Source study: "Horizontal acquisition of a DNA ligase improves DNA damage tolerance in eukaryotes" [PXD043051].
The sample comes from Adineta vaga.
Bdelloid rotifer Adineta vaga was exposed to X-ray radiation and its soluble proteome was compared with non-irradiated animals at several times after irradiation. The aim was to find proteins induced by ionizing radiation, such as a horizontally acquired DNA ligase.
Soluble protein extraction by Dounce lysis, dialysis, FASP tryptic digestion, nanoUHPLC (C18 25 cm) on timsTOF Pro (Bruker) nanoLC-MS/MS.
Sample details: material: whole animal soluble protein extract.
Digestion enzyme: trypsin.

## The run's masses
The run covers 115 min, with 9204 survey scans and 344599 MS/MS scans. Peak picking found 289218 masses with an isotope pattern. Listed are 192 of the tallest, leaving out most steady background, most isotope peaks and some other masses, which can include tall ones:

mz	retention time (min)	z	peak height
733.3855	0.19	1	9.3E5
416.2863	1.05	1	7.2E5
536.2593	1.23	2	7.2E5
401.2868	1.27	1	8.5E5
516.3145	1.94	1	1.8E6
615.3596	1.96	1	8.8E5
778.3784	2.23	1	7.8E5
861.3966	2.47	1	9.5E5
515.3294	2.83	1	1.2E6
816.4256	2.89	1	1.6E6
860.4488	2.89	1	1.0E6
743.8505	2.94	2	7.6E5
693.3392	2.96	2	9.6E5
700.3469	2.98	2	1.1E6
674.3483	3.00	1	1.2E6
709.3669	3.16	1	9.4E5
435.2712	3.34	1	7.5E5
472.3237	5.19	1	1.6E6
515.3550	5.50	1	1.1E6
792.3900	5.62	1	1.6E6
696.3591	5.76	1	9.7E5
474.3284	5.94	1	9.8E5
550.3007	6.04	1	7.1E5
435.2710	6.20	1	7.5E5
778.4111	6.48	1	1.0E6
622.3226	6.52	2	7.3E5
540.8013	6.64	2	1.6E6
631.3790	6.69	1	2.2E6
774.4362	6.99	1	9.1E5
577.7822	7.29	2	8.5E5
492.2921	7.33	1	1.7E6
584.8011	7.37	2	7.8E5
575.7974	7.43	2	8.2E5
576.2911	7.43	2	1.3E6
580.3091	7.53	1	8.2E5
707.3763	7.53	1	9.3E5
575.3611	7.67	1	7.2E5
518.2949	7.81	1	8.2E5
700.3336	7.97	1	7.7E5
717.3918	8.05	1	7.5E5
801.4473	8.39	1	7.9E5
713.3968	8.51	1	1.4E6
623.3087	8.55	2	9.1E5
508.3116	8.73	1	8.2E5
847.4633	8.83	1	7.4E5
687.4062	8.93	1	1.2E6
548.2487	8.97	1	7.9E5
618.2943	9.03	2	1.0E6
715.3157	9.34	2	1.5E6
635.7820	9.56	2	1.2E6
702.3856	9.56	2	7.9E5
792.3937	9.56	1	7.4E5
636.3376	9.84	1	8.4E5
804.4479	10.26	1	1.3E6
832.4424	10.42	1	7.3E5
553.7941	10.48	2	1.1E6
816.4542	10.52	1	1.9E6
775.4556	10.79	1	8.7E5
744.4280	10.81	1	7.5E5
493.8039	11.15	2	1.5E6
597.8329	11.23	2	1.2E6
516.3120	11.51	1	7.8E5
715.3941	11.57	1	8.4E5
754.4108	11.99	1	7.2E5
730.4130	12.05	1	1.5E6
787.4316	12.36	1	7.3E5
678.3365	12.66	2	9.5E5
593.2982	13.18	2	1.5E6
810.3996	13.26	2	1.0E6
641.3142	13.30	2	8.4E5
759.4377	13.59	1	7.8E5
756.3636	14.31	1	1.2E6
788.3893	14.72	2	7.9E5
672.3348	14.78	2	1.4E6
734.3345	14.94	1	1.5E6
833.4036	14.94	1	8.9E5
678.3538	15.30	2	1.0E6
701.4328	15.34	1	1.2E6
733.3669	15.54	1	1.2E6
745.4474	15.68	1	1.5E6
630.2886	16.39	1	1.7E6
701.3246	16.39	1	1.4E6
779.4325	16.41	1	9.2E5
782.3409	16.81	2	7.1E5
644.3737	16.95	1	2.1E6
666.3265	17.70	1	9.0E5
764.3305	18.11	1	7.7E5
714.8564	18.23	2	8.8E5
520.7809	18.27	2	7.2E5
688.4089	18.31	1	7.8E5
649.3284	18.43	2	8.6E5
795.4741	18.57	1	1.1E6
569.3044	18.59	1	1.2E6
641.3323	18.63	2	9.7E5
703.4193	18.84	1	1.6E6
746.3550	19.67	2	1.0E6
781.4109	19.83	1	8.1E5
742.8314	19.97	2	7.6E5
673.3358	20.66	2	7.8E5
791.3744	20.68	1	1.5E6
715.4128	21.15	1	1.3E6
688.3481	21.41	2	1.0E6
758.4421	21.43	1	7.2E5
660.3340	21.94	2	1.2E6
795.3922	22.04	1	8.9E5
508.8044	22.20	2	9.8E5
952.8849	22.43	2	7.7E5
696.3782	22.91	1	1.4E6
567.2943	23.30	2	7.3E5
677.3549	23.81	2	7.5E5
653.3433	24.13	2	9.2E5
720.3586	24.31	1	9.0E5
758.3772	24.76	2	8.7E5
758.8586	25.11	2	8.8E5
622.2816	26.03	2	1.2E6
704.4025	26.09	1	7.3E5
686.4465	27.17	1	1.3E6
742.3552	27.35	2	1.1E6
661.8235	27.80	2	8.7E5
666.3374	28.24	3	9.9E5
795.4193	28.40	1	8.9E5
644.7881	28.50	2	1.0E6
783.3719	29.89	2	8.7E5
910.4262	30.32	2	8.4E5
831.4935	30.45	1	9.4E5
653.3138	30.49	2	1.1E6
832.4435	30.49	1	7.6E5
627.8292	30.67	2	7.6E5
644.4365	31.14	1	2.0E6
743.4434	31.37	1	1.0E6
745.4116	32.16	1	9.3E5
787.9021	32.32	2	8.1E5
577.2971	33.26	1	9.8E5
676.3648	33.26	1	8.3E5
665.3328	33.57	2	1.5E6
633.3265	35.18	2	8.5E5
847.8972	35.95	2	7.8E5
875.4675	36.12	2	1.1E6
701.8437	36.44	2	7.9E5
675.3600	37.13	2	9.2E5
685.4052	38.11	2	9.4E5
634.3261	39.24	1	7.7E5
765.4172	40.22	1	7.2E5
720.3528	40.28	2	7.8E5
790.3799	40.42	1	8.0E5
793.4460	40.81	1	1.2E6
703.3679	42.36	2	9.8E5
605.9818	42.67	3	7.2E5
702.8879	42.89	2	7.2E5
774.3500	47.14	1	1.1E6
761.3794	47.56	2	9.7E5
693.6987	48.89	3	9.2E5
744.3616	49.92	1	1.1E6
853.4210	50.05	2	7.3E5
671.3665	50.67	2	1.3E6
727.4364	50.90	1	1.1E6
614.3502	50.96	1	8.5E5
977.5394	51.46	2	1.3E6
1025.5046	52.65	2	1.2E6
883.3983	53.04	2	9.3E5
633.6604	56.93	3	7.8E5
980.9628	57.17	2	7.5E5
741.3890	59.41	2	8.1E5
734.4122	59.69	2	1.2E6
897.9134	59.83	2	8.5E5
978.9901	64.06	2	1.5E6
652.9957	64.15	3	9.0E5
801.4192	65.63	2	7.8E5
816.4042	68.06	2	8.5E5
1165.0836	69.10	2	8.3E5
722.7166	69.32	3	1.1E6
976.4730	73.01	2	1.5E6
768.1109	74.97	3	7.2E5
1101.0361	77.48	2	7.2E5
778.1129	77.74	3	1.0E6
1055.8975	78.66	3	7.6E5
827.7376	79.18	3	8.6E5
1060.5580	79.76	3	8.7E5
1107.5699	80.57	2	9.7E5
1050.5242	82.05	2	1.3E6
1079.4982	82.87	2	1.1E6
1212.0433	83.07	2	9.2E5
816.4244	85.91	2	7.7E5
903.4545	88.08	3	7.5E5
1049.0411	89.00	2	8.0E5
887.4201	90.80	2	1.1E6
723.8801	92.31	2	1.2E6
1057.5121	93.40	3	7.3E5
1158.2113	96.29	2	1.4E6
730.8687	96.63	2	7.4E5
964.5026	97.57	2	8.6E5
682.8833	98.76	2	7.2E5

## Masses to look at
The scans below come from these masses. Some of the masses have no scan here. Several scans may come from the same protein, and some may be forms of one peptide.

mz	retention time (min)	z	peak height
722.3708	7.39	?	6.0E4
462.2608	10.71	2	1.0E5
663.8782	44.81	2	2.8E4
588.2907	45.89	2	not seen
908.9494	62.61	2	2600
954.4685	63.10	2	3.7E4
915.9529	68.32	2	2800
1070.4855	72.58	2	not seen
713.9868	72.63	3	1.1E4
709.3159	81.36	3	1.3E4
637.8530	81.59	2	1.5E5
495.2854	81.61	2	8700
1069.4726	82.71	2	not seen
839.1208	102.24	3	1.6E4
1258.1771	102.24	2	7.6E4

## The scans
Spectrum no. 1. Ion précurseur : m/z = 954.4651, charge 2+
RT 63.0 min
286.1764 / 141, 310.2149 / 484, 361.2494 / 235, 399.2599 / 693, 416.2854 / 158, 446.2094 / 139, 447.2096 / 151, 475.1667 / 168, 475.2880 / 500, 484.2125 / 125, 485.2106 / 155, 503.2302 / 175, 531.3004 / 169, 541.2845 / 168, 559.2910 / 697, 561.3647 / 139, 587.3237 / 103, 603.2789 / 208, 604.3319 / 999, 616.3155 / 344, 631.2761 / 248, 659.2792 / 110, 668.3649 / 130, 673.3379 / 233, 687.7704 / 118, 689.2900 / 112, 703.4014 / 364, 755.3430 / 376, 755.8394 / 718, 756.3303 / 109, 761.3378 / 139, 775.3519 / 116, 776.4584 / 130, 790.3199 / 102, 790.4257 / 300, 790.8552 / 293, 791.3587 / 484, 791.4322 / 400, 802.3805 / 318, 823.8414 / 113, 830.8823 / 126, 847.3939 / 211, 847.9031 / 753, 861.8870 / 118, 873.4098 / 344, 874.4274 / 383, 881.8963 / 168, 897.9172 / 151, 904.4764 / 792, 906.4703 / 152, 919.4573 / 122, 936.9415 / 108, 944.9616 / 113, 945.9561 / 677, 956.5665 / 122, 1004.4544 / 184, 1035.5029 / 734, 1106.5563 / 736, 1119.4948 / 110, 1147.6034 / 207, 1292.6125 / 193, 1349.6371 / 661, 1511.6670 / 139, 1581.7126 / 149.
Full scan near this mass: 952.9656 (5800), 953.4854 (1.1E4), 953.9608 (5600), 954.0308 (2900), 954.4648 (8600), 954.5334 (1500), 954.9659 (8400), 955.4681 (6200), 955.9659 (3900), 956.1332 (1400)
Ions assigned:
- 361.2494: y3 +LTK
- 475.2880: y4 +N
- 604.3319: y5 +E
- 703.4014: y6 +V
- 790.4257: y7 +S
- 904.4764: y8 +N
- 1035.5029: y9 +M
- 1106.5563: y10 +A
- 1292.6125: y12 +GE
- 1349.6371: y13 +G
- 755.3430: y14^2+ +C(cam)
- 790.8552: y15^2+ +A
- 847.3939: y16^2+ +L
- 897.9172: y17^2+ +T
- 399.2599: b4
- 559.2910: b5 +C(cam)
- 616.3155: b6 +G
- 673.3379: b7 +G
- 802.3805: b8 +E
- 873.4098: b9 +A
- 1004.4544: b10 +M
- 310.2149: b3-H2O
- 541.2845: b5-H2O
- 945.9561: prec-NH3^2+
- 286.1764: int. TLA
- 446.2094: int. TLAC(cam)
- 791.3587: y15^2+ isotope
Rank 1: ITLAC(cam)GGEAMNSVENLTK (possible) or LTLAC(cam)GGEAMNSVENLTK (possible)
Source protein: Chaperonin (IZO911_LOCUS42953, A0A818NDQ4, Adineta steineri)

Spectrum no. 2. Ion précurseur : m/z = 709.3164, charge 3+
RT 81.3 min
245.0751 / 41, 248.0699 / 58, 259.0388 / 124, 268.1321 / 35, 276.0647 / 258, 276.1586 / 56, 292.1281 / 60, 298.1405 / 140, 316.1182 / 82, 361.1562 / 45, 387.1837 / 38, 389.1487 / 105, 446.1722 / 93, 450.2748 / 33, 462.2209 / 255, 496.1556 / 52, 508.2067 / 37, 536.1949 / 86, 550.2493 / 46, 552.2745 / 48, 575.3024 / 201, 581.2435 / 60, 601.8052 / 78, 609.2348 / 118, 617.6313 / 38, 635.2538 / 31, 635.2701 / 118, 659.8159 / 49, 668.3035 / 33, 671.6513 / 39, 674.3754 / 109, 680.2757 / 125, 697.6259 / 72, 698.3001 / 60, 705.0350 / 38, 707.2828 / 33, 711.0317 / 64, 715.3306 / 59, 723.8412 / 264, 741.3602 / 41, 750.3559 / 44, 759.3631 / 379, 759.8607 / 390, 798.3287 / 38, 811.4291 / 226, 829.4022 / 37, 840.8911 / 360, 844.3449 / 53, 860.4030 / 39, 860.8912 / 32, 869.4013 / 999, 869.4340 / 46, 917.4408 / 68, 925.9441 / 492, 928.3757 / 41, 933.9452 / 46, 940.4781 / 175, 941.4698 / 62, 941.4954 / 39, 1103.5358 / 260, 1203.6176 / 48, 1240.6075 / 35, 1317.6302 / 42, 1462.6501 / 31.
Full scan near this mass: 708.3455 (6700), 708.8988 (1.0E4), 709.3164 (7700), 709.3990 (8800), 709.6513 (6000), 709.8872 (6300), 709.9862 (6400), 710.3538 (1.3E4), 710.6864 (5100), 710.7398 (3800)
Ions assigned: none made
Rank 1: unassigned

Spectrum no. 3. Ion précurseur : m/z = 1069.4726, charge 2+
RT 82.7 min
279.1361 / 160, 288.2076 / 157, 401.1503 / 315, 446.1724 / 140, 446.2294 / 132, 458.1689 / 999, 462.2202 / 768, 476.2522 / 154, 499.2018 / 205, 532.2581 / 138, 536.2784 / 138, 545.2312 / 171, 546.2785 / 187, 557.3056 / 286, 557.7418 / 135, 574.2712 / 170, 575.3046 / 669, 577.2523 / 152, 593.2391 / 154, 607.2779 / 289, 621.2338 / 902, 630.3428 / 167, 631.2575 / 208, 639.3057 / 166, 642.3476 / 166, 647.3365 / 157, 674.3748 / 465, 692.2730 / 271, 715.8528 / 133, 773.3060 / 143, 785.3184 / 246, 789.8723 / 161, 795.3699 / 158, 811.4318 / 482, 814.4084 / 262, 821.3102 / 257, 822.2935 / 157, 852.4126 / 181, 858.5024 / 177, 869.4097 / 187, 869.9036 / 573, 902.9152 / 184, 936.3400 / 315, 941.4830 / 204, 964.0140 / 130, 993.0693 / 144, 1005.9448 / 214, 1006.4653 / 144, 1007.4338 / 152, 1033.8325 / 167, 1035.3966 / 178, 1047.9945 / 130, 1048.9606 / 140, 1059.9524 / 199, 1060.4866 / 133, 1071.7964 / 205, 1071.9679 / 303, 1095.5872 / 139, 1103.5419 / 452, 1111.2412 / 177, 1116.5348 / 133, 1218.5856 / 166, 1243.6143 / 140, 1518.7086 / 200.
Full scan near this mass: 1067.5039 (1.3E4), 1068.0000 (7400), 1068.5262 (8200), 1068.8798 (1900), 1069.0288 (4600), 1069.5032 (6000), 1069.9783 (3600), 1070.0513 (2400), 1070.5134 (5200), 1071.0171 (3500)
Ions assigned:
- 462.2202: y4
- 575.3046: y5 +L
- 674.3748: y6 +V
- 811.4318: y7 +H
- 1103.5419: y9 +YE
- 621.2338: b5
- 692.2730: b6 +A
- 821.3102: b7 +E
- 936.3400: b8 +D
- 593.2391: a5
Rank 1: (fo)-DC(cam)LGFAEDVYEHVLGEEK (possible)
Source protein: a variant or close relative of Chaperonin (IZO911_LOCUS42953, A0A818NDQ4, Adineta steineri), if the peptide is right

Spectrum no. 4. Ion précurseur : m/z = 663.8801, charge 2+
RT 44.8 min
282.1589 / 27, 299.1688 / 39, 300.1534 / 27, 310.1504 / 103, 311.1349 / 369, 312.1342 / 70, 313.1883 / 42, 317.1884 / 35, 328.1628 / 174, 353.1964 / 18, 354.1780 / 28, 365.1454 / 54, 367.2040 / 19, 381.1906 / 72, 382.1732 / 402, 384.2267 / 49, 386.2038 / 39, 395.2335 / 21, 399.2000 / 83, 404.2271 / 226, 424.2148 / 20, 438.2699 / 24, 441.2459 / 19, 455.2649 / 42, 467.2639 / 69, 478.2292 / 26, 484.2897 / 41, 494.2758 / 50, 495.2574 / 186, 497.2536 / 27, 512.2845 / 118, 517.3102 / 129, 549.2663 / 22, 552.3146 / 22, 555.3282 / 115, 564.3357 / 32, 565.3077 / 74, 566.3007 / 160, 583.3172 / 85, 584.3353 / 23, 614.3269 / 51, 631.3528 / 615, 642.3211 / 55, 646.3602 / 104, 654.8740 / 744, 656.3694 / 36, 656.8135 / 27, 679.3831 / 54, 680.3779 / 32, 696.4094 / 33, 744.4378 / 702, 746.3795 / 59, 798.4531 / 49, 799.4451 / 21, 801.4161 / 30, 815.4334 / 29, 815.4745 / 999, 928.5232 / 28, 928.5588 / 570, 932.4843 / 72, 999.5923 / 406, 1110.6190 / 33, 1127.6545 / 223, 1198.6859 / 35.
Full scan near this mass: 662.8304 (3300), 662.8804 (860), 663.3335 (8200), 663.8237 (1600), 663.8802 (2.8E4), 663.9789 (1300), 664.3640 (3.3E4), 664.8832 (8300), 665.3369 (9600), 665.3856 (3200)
Ions assigned:
- 317.1884: y3 +AAR
- 404.2271: y4 +S
- 517.3102: y5 +I
- 631.3528: y6 +N
- 744.4378: y7 +I
- 815.4745: y8 +A
- 928.5588: y9 +L
- 999.5923: y10 +A
- 1127.6545: y11 +Q
- 564.3357: y11^2+
- 1198.6859: y12 +A
- 328.1628: b3 +QAQ
- 399.2000: b4 +A
- 512.2845: b5 +L
- 583.3172: b6 +A
- 696.4094: b7 +I
- 614.3269: y6-NH3
- 798.4531: y8-NH3
- 1110.6190: y11-NH3
- 555.3282: y11-H2O^2+
- 310.1504: b3-H2O
- 311.1349: b3-NH3
- 381.1906: b4-H2O
- 382.1732: b4-NH3
- 494.2758: b5-H2O
- 495.2574: b5-NH3
- 565.3077: b6-H2O
- 566.3007: b6-NH3
- 679.3831: b7-NH3
- 484.2897: a5
- 654.8740: prec-H2O^2+
- 313.1883: int. QAL
- 384.2267: int. AQAL
- 386.2038: int. NISA
Rank 1: QAQALAINISAAR (confident)
Source protein: Chaperonin (IZO911_LOCUS42953, A0A818NDQ4, Adineta steineri)

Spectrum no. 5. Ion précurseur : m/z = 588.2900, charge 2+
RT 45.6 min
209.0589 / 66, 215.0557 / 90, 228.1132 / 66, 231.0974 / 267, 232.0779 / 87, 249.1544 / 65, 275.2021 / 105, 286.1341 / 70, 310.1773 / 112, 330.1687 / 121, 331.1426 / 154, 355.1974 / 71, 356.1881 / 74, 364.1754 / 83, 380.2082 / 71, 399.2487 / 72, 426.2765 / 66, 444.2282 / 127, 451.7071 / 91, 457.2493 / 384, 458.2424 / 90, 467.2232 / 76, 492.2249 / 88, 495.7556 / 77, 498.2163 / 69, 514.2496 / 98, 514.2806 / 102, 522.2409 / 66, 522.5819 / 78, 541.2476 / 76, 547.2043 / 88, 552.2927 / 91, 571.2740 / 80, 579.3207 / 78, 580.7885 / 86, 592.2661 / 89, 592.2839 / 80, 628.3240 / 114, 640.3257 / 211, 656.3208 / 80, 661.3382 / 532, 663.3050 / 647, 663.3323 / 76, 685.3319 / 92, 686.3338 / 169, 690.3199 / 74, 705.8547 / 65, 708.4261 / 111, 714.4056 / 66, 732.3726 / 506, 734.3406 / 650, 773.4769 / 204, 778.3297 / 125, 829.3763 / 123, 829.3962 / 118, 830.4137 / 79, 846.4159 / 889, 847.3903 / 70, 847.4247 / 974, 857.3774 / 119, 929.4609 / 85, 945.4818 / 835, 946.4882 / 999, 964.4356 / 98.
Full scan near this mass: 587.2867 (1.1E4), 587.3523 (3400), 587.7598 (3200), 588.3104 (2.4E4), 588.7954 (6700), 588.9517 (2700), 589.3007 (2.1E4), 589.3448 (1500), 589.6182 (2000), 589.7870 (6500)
Ions assigned:
- 310.1773: y2 +YK
- 457.2493: y3 +F
- 661.3382: y5 +GF
- 732.3726: y6 +A
- 846.4159: y7 +N
- 945.4818: y8 +V
- 231.0974: b2 +TE
- 330.1687: b3 +V
- 829.3962: y7-NH3
- 498.2163: b5-NH3
- 946.4882: y8 isotope
Rank 1: TEVNAGFFYK (confident)
Source protein: Chaperonin (IZO911_LOCUS42953, A0A818NDQ4, Adineta steineri)
Likely also present: AC(cam)VLAAAWC(cam)R/2 at m/z 589.28, with b2 232.0779, b3 331.1426, b4 444.2282, y4 592.2661, y5 663.3050, y6 734.3406, y7 847.4247

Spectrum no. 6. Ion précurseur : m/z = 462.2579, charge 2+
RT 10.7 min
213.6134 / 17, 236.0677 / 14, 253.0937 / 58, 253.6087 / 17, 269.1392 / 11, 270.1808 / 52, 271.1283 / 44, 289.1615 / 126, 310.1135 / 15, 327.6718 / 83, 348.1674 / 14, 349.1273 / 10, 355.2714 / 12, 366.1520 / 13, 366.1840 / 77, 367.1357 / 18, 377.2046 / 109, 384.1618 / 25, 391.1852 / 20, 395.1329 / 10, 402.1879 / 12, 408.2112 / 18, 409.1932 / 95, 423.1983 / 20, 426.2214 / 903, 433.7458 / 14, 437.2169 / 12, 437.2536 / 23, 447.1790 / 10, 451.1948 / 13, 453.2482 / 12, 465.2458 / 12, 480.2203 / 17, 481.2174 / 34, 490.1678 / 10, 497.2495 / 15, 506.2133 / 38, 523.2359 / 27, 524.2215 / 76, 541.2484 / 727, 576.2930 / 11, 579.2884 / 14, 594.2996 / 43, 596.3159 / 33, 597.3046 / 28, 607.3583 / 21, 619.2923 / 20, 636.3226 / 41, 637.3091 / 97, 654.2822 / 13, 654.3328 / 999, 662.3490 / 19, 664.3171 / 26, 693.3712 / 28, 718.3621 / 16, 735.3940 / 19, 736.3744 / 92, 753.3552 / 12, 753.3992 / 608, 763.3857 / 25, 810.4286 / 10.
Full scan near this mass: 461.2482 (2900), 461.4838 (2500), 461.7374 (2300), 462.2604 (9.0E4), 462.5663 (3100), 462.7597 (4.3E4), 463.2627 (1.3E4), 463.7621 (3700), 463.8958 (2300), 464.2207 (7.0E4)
Ions assigned:
- 289.1615: y3 +GGR
- 426.2214: y4 +H
- 213.6134: y4^2+
- 541.2484: y5 +D
- 271.1283: y5^2+
- 654.3328: y6 +L
- 327.6718: y6^2+
- 753.3992: y7 +V
- 377.2046: y7^2+
- 433.7458: y8^2+ +I
- 270.1808: b3 +GIV
- 408.2112: y4-H2O
- 409.1932: y4-NH3
- 523.2359: y5-H2O
- 524.2215: y5-NH3
- 636.3226: y6-H2O
- 637.3091: y6-NH3
- 735.3940: y7-H2O
- 736.3744: y7-NH3
- 453.2482: prec-H2O^2+
- 253.0937: int. DH
- 310.1135: int. DHG
- 367.1357: int. DHGG
- 423.1983: int. LDHG
- 465.2458: int. VLDH
Rank 1: GIVLDHGGR (confident)
Source protein: Chaperonin (IZO911_LOCUS42953, A0A818NDQ4, Adineta steineri)

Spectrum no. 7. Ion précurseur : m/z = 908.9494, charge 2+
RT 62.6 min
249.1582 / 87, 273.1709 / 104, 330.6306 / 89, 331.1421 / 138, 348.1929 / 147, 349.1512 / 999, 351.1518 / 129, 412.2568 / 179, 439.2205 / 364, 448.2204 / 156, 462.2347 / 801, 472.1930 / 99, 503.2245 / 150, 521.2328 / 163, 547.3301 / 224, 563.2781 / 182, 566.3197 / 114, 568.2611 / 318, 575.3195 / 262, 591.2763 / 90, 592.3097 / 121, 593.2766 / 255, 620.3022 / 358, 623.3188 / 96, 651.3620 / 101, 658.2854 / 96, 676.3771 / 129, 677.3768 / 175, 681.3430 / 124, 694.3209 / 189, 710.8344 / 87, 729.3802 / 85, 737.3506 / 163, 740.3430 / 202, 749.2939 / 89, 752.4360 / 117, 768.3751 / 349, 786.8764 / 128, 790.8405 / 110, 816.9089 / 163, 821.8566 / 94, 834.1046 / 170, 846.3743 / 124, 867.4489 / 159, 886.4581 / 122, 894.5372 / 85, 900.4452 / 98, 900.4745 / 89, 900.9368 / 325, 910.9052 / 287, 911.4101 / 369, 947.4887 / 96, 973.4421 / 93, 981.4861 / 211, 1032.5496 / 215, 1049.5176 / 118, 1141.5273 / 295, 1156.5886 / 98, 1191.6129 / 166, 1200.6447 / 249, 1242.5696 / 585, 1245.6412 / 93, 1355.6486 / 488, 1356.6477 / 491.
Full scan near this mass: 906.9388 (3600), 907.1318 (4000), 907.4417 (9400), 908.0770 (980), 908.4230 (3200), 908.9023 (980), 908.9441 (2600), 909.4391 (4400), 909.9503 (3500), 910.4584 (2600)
Ions assigned:
- 439.2205: y3 +YEK
- 568.2611: y4 +E
- 681.3430: y5 +L
- 768.3751: y6 +S
- 867.4489: y7 +V
- 981.4861: y8 +N
- 1141.5273: y9 +C(cam)
- 1242.5696: y10 +T
- 1355.6486: y11 +L
- 349.1512: b3 +NAY
- 462.2347: b4 +I
- 575.3195: b5 +L
- 676.3771: b6 +T
- 1049.5176: b9 +C(cam)NV
- 331.1421: b3-H2O
- 900.4452: prec-NH3^2+
- 348.1929: int. AYI
- 1356.6477: y11 isotope
Rank 1: NAYILTC(cam)NVSLEYEK (confident)
Source protein: Chaperonin (IZO911_LOCUS42953, A0A818NDQ4, Adineta steineri)

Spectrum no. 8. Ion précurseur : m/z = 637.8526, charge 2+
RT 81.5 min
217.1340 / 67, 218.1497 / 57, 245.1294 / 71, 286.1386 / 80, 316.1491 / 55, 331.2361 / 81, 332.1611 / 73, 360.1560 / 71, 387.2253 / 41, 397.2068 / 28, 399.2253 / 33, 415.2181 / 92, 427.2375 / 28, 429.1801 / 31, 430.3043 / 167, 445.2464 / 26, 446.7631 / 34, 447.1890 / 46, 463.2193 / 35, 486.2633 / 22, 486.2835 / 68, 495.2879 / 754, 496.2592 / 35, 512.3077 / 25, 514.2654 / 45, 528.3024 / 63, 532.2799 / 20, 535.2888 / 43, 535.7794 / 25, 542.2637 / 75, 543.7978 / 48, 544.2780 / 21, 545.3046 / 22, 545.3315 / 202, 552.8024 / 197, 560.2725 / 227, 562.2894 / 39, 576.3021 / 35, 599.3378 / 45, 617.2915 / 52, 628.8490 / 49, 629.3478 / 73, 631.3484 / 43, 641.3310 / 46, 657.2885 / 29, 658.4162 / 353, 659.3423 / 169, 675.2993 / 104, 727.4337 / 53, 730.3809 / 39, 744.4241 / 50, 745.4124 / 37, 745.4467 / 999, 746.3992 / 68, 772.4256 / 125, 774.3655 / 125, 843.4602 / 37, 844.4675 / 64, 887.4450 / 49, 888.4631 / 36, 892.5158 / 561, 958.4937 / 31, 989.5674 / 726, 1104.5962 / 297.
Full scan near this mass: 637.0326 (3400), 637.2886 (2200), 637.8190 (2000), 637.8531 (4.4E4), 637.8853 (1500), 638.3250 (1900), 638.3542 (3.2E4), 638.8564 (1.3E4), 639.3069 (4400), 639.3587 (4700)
Ions assigned:
- 218.1497: y2 +AK
- 331.2361: y3 +L
- 430.3043: y4 +V
- 545.3315: y5 +D
- 658.4162: y6 +L
- 745.4467: y7 +S
- 892.5158: y8 +F
- 446.7631: y8^2+
- 989.5674: y9 +P
- 495.2879: y9^2+
- 1104.5962: y10 +D
- 552.8024: y10^2+
- 286.1386: b3 +GID
- 617.2915: b6 +PFS
- 730.3809: b7 +L
- 528.3024: y5-NH3
- 727.4337: y7-H2O
- 486.2835: y9-H2O^2+
- 543.7978: y10-H2O^2+
- 628.8490: prec-H2O^2+
- 629.3478: prec-NH3^2+
- 217.1340: int. PF-CO
- 245.1294: int. PF
- 316.1491: int. SLD
- 332.1611: int. PFS
- 360.1560: int. DPF
- 399.2253: int. DVLA
- 415.2181: int. SLDV
- 445.2464: int. PFSL
- 447.1890: int. DPFS
- 463.2193: int. FSLD
- 560.2725: int. PFSLD
- 659.3423: int. PFSLDV
Rank 1: GIDPFSLDVLAK (confident)
Source protein: Chaperonin (IZO911_LOCUS42953, A0A818NDQ4, Adineta steineri)

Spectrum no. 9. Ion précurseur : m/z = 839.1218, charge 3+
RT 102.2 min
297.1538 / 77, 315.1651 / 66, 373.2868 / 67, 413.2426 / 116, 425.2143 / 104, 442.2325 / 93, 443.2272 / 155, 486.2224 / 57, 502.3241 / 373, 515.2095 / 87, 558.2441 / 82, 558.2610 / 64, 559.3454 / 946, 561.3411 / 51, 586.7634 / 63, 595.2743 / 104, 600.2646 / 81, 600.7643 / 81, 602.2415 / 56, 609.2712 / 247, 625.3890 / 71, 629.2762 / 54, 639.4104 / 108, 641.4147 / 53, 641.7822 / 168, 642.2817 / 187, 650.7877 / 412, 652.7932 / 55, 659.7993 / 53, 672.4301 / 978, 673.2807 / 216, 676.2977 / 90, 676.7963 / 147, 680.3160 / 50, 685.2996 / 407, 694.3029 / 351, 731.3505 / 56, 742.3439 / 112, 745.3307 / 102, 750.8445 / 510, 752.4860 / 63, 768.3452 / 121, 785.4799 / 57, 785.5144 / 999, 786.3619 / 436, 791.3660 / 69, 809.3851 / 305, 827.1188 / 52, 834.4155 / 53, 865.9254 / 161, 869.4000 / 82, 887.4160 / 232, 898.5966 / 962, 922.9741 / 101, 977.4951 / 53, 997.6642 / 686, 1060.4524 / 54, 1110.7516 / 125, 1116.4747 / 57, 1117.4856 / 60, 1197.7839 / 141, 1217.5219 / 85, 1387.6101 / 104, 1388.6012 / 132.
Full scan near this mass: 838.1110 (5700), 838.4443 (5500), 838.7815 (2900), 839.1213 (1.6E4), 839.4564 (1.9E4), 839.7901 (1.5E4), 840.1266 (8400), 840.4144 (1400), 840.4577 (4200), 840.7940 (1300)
Ions assigned:
- 373.2868: y3 +LLK
- 502.3241: y4 +E
- 559.3454: y5 +G
- 672.4301: y6 +I
- 785.5144: y7 +L
- 898.5966: y8 +L
- 997.6642: y9 +V
- 1110.7516: y10 +I
- 1197.7839: y11 +S
- 315.1651: b4
- 443.2272: b5 +Q
- 558.2441: b6 +D
- 673.2807: b7 +D
- 786.3619: b8 +I
- 887.4160: b9 +T
- 1116.4747: b12 +GDG
- 1217.5219: b13 +T
- 641.4147: y12-NH3^2+
- 297.1538: b4-H2O
- 425.2143: b5-H2O
- 768.3452: b8-H2O
- 869.4000: b9-H2O
- 1387.6101: b15-H2O
- 1388.6012: b15-NH3
- 413.2426: int. LIGE
- 1117.4856: b12 isotope
Rank 1: AATAQDDITGDGTTSIVLLIGELLK (confident)
Source protein: Chaperonin (IZO911_LOCUS42953, A0A818NDQ4, Adineta steineri)

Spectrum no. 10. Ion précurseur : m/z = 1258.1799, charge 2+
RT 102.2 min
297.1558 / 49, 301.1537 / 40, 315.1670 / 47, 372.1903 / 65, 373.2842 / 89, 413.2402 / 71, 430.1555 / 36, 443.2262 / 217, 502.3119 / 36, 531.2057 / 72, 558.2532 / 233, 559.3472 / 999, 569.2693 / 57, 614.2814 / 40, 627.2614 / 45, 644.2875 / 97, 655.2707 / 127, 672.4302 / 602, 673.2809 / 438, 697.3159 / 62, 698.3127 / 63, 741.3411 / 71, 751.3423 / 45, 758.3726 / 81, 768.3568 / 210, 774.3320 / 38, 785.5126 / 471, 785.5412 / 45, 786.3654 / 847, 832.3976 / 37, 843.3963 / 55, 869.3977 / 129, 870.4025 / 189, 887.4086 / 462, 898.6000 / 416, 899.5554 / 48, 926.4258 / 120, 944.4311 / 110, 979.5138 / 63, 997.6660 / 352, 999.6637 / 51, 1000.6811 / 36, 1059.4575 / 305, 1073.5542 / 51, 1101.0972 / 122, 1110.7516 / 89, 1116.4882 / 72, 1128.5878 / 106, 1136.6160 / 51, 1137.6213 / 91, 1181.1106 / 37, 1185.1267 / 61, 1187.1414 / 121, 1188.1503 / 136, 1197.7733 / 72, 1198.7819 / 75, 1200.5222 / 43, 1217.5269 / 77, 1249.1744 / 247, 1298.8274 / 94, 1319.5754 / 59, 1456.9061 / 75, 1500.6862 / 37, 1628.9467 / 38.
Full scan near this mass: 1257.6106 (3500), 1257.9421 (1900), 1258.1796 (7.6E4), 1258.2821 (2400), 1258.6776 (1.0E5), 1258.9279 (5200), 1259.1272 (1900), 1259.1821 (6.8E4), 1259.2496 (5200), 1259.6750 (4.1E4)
Same neutral mass as scan 9, in a different charge state and at about the same time. The peaks in common include that scan's y3, y5, y6, y7, y8, y9, y10 and y11.
Ions assigned:
- 373.2842: y3 +LLK
- 559.3472: y5 +GE
- 672.4302: y6 +I
- 785.5126: y7 +L
- 898.6000: y8 +L
- 997.6660: y9 +V
- 1110.7516: y10 +I
- 1197.7733: y11 +S
- 1298.8274: y12 +T
- 1456.9061: y14 +GT
- 1628.9467: y16 +GD
- 1101.0972: y21^2+
- 1136.6160: y22^2+ +A
- 1187.1414: y23^2+ +T
- 315.1670: b4
- 443.2262: b5 +Q
- 558.2532: b6 +D
- 673.2809: b7 +D
- 786.3654: b8 +I
- 887.4086: b9 +T
- 944.4311: b10 +G
- 1059.4575: b11 +D
- 1116.4882: b12 +G
- 1217.5269: b13 +T
- 297.1558: b4-H2O
- 655.2707: b7-H2O
- 768.3568: b8-H2O
- 869.3977: b9-H2O
- 926.4258: b10-H2O
- 1500.6862: b16-H2O
- 758.3726: a8
- 1249.1744: prec-H2O^2+
- 301.1537: int. TAQ
- 372.1903: int. ATAQ
- 413.2402: int. LIGE
- 430.1555: int. AQDD
- 1198.7819: y11 isotope
Rank 1: AATAQDDITGDGTTSIVLLIGELLK (confident)
Source protein: Chaperonin (IZO911_LOCUS42953, A0A818NDQ4, Adineta steineri)

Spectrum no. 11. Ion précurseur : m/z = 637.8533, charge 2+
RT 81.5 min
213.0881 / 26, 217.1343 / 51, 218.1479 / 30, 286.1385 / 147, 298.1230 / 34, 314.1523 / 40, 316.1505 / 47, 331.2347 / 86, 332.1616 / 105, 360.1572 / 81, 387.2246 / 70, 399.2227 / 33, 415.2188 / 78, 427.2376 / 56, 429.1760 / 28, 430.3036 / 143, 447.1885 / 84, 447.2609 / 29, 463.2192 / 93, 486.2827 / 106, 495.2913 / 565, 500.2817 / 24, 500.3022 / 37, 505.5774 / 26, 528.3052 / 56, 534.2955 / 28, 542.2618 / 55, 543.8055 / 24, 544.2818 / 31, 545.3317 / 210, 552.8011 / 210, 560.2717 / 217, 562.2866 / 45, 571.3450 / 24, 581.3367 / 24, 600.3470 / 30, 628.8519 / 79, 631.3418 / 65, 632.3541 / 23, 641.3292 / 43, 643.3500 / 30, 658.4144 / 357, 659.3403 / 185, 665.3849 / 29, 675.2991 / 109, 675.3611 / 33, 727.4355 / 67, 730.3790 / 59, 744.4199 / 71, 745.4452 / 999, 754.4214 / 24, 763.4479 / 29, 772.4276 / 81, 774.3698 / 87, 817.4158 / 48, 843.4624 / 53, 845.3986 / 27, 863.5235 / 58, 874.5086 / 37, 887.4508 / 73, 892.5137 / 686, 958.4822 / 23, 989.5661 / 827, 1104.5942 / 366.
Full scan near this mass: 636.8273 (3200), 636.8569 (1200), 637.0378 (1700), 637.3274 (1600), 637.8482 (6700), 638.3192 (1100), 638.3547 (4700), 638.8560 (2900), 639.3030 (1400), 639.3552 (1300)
The same precursor as scan 8 and at about the same time. Shared peaks include scan 8's y5, y6, y7, y8, y9, y9^2+, y10 and y10^2+.
Ions assigned:
- 218.1479: y2 +AK
- 331.2347: y3 +L
- 430.3036: y4 +V
- 545.3317: y5 +D
- 658.4144: y6 +L
- 745.4452: y7 +S
- 892.5137: y8 +F
- 989.5661: y9 +P
- 495.2913: y9^2+
- 1104.5942: y10 +D
- 552.8011: y10^2+
- 286.1385: b3 +GID
- 730.3790: b7
- 845.3986: b8 +D
- 528.3052: y5-NH3
- 727.4355: y7-H2O
- 874.5086: y8-H2O
- 486.2827: y9-H2O^2+
- 544.2818: y10-NH3^2+
- 628.8519: prec-H2O^2+
- 213.0881: int. DP
- 314.1523: int. PFS-H2O
- 316.1505: int. SLD
- 332.1616: int. PFS
- 360.1572: int. DPF
- 399.2227: int. DVLA
- 415.2188: int. SLDV
- 447.1885: int. DPFS
- 463.2192: int. FSLD
- 560.2717: int. PFSLD
- 659.3403: int. PFSLDV
Rank 1: GIDPFSLDVLAK (confident)
Source protein: Chaperonin (IZO911_LOCUS42953, A0A818NDQ4, Adineta steineri)

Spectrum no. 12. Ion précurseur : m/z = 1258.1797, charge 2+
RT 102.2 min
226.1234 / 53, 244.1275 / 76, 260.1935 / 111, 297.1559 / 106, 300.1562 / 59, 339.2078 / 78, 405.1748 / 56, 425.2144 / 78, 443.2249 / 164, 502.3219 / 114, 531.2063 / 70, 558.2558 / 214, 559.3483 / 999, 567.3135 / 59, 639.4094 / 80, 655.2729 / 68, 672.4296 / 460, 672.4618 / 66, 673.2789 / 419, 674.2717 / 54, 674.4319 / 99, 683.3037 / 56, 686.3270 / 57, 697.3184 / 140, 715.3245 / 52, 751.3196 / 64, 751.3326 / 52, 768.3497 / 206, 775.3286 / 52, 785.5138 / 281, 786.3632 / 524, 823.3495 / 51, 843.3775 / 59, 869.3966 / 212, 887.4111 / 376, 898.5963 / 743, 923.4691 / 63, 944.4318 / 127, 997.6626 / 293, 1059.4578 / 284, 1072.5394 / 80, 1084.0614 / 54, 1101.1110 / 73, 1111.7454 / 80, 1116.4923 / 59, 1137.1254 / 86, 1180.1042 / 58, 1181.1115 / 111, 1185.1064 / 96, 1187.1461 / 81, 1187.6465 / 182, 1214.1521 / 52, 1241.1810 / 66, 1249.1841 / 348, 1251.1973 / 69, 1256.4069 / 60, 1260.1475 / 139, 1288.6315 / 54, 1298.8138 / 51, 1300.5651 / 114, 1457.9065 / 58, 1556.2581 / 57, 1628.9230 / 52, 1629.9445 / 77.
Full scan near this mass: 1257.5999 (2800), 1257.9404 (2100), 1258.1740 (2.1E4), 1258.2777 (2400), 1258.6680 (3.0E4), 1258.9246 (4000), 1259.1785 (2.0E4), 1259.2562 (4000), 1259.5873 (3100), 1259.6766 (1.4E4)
Same precursor as scan 10 and at about the same time. Recurring here: scan 10's y6, y7, y8, y9, y12, y16, y21^2+ and y23^2+.
Ions assigned:
- 260.1935: y2 +LK
- 502.3219: y4 +EL
- 559.3483: y5 +G
- 672.4296: y6 +I
- 785.5138: y7 +L
- 898.5963: y8 +L
- 997.6626: y9 +V
- 1298.8138: y12 +TSI
- 1628.9230: y16
- 1101.1110: y21^2+
- 1187.1461: y23^2+ +TA
- 244.1275: b3 +AAT
- 443.2249: b5 +AQ
- 558.2558: b6 +D
- 673.2789: b7 +D
- 786.3632: b8 +I
- 887.4111: b9 +T
- 944.4318: b10 +G
- 1059.4578: b11 +D
- 1116.4923: b12 +G
- 1214.1521: y24-NH3^2+
- 297.1559: b4-H2O
- 425.2144: b5-H2O
- 655.2729: b7-H2O
- 768.3497: b8-H2O
- 869.3966: b9-H2O
- 1300.5651: b14-H2O
- 1249.1841: prec-H2O^2+
- 300.1562: int. IGE
- 1187.6465: y23^2+ isotope
Rank 1: AATAQDDITGDGTTSIVLLIGELLK (confident)
Source protein: Chaperonin (IZO911_LOCUS42953, A0A818NDQ4, Adineta steineri)

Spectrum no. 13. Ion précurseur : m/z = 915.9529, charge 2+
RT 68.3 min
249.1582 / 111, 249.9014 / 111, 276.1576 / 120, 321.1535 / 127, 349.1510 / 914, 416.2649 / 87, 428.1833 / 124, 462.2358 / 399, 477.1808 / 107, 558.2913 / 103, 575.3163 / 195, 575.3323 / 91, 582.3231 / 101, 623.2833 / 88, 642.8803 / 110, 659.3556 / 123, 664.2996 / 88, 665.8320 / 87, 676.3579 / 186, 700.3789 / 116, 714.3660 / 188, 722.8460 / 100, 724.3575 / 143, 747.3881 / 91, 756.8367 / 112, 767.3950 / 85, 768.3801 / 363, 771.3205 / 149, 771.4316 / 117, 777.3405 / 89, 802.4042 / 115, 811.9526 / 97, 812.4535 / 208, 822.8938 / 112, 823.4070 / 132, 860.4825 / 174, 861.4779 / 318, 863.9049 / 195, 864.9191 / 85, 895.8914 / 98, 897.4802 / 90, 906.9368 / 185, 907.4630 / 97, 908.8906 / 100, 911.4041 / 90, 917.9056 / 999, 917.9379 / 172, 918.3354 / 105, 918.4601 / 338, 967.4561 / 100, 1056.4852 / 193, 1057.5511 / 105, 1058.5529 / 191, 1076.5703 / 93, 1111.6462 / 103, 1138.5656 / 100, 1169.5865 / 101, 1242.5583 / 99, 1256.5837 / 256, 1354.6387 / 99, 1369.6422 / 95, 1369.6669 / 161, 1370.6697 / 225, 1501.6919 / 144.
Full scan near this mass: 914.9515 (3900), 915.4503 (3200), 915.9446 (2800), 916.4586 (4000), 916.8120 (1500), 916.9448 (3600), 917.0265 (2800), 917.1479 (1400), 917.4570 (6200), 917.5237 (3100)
Against scan 7, the neutral mass is about 14.01 Da heavier. Recurring here: scan 7's b3, b4, b5 and y6. Shifted by that mass: scan 7's y10 to 1256.5837, y11 to 1369.6669.
Ions assigned:
- 276.1576: y2 +EK
- 768.3801: y6
- 1256.5837: y10
- 1369.6669: y11 +L
- 823.4070: y13^2+ +YI
- 349.1510: b3 +NAY
- 462.2358: b4 +I
- 575.3163: b5 +L
- 676.3579: b6 +T
- 558.2913: b5-NH3
- 321.1535: a3
- 906.9368: prec-H2O^2+
- 1370.6697: y11 isotope
Rank 1: NAYILTC(pam)NVSLEYEK (likely)
Source protein: Chaperonin (IZO911_LOCUS42953, A0A818NDQ4, Adineta steineri), if the peptide is right

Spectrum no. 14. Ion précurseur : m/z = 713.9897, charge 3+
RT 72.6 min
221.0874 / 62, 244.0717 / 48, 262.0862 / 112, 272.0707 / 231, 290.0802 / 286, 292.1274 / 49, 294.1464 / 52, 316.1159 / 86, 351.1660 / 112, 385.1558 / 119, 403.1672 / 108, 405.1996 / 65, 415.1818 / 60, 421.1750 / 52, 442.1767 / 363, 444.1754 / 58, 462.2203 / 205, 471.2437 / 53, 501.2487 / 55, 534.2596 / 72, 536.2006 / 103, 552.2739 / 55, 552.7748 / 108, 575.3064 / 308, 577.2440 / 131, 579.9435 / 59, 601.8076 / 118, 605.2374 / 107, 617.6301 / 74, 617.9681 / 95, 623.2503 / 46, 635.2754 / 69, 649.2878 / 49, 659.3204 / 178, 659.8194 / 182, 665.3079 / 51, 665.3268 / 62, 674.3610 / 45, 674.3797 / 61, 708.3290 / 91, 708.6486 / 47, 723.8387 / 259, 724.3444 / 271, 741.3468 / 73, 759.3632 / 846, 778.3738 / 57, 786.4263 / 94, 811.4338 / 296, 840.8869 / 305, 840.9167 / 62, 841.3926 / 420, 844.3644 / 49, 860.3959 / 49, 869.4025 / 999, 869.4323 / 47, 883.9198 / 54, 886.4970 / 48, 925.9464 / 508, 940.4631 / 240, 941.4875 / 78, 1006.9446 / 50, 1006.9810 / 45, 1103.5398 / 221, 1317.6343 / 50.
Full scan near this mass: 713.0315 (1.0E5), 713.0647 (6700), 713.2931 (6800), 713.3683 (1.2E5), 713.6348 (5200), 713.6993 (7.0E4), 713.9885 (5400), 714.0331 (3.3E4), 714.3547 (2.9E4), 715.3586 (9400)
Ions assigned:
- 405.1996: y3 +EEK
- 462.2203: y4 +G
- 575.3064: y5 +L
- 674.3797: y6 +V
- 811.4338: y7 +H
- 1103.5398: y9 +YE
- 552.2739: y9^2+
- 601.8076: y10^2+ +V
- 1317.6343: y11 +D
- 659.3204: y11^2+
- 723.8387: y12^2+ +E
- 759.3632: y13^2+ +A
- 840.8869: y14^2+ +Y
- 869.4025: y15^2+ +G
- 925.9464: y16^2+ +L
- 617.6301: y16^3+
- 290.0802: b2 +EC(cam)
- 403.1672: b3 +L
- 623.2503: b5 +GY
- 860.3959: y15-H2O^2+
- 272.0707: b2-H2O
- 385.1558: b3-H2O
- 442.1767: b4-H2O
- 605.2374: b5-H2O
- 262.0862: a2
- 292.1274: int. GYA
- 316.1159: int. AED
- 415.1818: int. AEDV
- 421.1750: int. GYAE
- 617.9681: y16^3+ isotope
- 659.8194: y11^2+ isotope
- 724.3444: y12^2+ isotope
- 841.3926: y14^2+ isotope
Rank 1: EC(cam)LGYAEDVYEHVLGEEK (confident)
Source protein: Chaperonin (IZO911_LOCUS42953, A0A818NDQ4, Adineta steineri)

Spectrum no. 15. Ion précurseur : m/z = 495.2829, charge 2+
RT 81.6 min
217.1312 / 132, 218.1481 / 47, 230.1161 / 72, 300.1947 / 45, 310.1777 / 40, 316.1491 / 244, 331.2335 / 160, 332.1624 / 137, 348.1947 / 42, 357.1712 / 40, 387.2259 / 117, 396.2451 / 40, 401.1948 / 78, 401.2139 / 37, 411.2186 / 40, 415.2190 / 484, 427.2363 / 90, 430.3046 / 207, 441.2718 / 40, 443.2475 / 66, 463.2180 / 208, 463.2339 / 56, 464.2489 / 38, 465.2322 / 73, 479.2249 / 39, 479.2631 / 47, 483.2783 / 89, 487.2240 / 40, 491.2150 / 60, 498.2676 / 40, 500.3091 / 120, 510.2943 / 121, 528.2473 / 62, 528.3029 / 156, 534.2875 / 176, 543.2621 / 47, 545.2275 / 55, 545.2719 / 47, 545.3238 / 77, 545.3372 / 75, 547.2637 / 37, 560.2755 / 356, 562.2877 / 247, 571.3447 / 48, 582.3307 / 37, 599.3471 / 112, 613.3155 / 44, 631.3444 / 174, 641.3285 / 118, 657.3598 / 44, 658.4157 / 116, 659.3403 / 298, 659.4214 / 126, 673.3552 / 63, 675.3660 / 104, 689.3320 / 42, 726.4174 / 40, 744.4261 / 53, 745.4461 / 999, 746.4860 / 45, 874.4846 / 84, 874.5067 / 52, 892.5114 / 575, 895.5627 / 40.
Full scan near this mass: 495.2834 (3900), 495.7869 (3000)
Against scan 8, the neutral mass is about 285.14 Da lighter. The two peak together, so the shorter may have broken off the longer in the ion source. The peaks in common include scan 8's y2, y3, y4, y5, y6, y7 and y8.
Ions assigned:
- 218.1481: y2 +AK
- 331.2335: y3 +L
- 430.3046: y4 +V
- 545.3238: y5 +D
- 658.4157: y6 +L
- 745.4461: y7 +S
- 892.5114: y8 +F
- 332.1624: b3 +PFS
- 560.2755: b5 +LD
- 659.3403: b6 +V
- 528.3029: y5-NH3
- 874.5067: y8-H2O
- 427.2363: b4-H2O
- 641.3285: b6-H2O
- 217.1312: a2
- 631.3444: a6
- 316.1491: int. SLD
- 348.1947: int. FSL
- 415.2190: int. SLDV
- 441.2718: int. LDVL
- 463.2180: int. FSLD
Rank 1: PFSLDVLAK (probable)
Source protein: Chaperonin (IZO911_LOCUS42953, A0A818NDQ4, Adineta steineri)

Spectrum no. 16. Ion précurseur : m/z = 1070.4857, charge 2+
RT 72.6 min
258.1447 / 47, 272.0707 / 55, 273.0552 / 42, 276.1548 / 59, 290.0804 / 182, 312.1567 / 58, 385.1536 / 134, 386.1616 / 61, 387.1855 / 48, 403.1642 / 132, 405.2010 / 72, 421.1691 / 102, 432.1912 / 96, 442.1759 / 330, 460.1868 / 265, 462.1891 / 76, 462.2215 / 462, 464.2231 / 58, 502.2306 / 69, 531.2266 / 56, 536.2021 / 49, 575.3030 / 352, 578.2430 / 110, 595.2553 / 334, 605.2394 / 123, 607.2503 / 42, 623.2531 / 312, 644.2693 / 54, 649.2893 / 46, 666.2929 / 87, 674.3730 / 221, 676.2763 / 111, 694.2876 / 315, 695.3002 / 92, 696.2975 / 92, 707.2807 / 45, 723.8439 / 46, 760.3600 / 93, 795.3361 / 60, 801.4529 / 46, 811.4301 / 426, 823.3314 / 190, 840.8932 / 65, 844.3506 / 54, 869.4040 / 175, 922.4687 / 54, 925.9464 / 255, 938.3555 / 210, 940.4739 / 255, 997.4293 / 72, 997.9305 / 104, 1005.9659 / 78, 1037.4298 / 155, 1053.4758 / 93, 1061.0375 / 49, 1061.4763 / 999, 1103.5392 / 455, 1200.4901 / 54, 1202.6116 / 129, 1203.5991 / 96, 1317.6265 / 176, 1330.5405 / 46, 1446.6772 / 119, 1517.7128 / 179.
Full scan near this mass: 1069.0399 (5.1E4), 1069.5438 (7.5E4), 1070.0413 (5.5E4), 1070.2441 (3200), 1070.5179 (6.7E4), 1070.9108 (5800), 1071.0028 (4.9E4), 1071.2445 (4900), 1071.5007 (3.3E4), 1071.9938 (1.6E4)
The same neutral mass as scan 14, at another charge and at about the same time. Recurring here: scan 14's y6, y7, y9, y11, y12^2+, y14^2+, y15^2+ and y16^2+.
Ions assigned:
- 276.1548: y2 +EK
- 405.2010: y3 +E
- 462.2215: y4 +G
- 575.3030: y5 +L
- 674.3730: y6 +V
- 811.4301: y7 +H
- 940.4739: y8 +E
- 1103.5392: y9 +Y
- 1202.6116: y10 +V
- 1317.6265: y11 +D
- 1446.6772: y12 +E
- 723.8439: y12^2+
- 1517.7128: y13 +A
- 840.8932: y14^2+ +Y
- 869.4040: y15^2+ +G
- 925.9464: y16^2+ +L
- 1005.9659: y17^2+ +C(cam)
- 290.0804: b2 +EC(cam)
- 403.1642: b3 +L
- 460.1868: b4 +G
- 623.2531: b5 +Y
- 694.2876: b6 +A
- 823.3314: b7 +E
- 938.3555: b8 +D
- 1037.4298: b9 +V
- 1200.4901: b10 +Y
- 997.4293: b17^2+
- 258.1447: y2-H2O
- 387.1855: y3-H2O
- 922.4687: y8-H2O
- 272.0707: b2-H2O
- 385.1536: b3-H2O
- 442.1759: b4-H2O
- 605.2394: b5-H2O
- 676.2763: b6-H2O
- 432.1912: a4
- 595.2553: a5
- 666.2929: a6
- 795.3361: a7
- 1061.4763: prec-H2O^2+
- 421.1691: int. GYAE
- 997.9305: b17^2+ isotope
Rank 1: EC(cam)LGYAEDVYEHVLGEEK (confident)
Source protein: Chaperonin (IZO911_LOCUS42953, A0A818NDQ4, Adineta steineri)

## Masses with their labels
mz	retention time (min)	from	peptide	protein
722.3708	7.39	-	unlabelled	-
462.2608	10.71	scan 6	GIVLDHGGR	Chaperonin (A0A818NDQ4)
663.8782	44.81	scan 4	QAQALAINISAAR	Chaperonin (A0A818NDQ4)
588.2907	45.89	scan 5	TEVNAGFFYK	Chaperonin (A0A818NDQ4)
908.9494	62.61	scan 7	NAYILTC(cam)NVSLEYEK	Chaperonin (A0A818NDQ4)
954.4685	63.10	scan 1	ITLAC(cam)GGEAMNSVENLTK (I or L uncertain)	Chaperonin (A0A818NDQ4)
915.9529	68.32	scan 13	NAYILTC(pam)NVSLEYEK (uncertain)	Chaperonin (A0A818NDQ4), if the peptide is right
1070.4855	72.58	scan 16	EC(cam)LGYAEDVYEHVLGEEK	Chaperonin (A0A818NDQ4)
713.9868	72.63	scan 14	EC(cam)LGYAEDVYEHVLGEEK	Chaperonin (A0A818NDQ4)
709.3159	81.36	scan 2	unlabelled	-
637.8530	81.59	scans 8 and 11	GIDPFSLDVLAK	Chaperonin (A0A818NDQ4)
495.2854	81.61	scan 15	PFSLDVLAK	Chaperonin (A0A818NDQ4)
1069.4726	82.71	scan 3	(fo)-DC(cam)LGFAEDVYEHVLGEEK (uncertain)	a variant or close relative of Chaperonin (A0A818NDQ4), if the peptide is right
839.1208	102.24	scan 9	AATAQDDITGDGTTSIVLLIGELLK	Chaperonin (A0A818NDQ4)
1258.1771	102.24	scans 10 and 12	AATAQDDITGDGTTSIVLLIGELLK	Chaperonin (A0A818NDQ4)

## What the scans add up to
- Scans 1, 4, 5, 6, 7, 8, 9, 10, 11, 12, 14, 15 and 16: 9 peptides of Chaperonin (IZO911_LOCUS42953, A0A818NDQ4, Adineta steineri). These scans cover residues 16-28, 80-104, 209-217, 227-251, 298-309 and 326-361 of its 536 residues. Scans 3 and 13 may belong here too.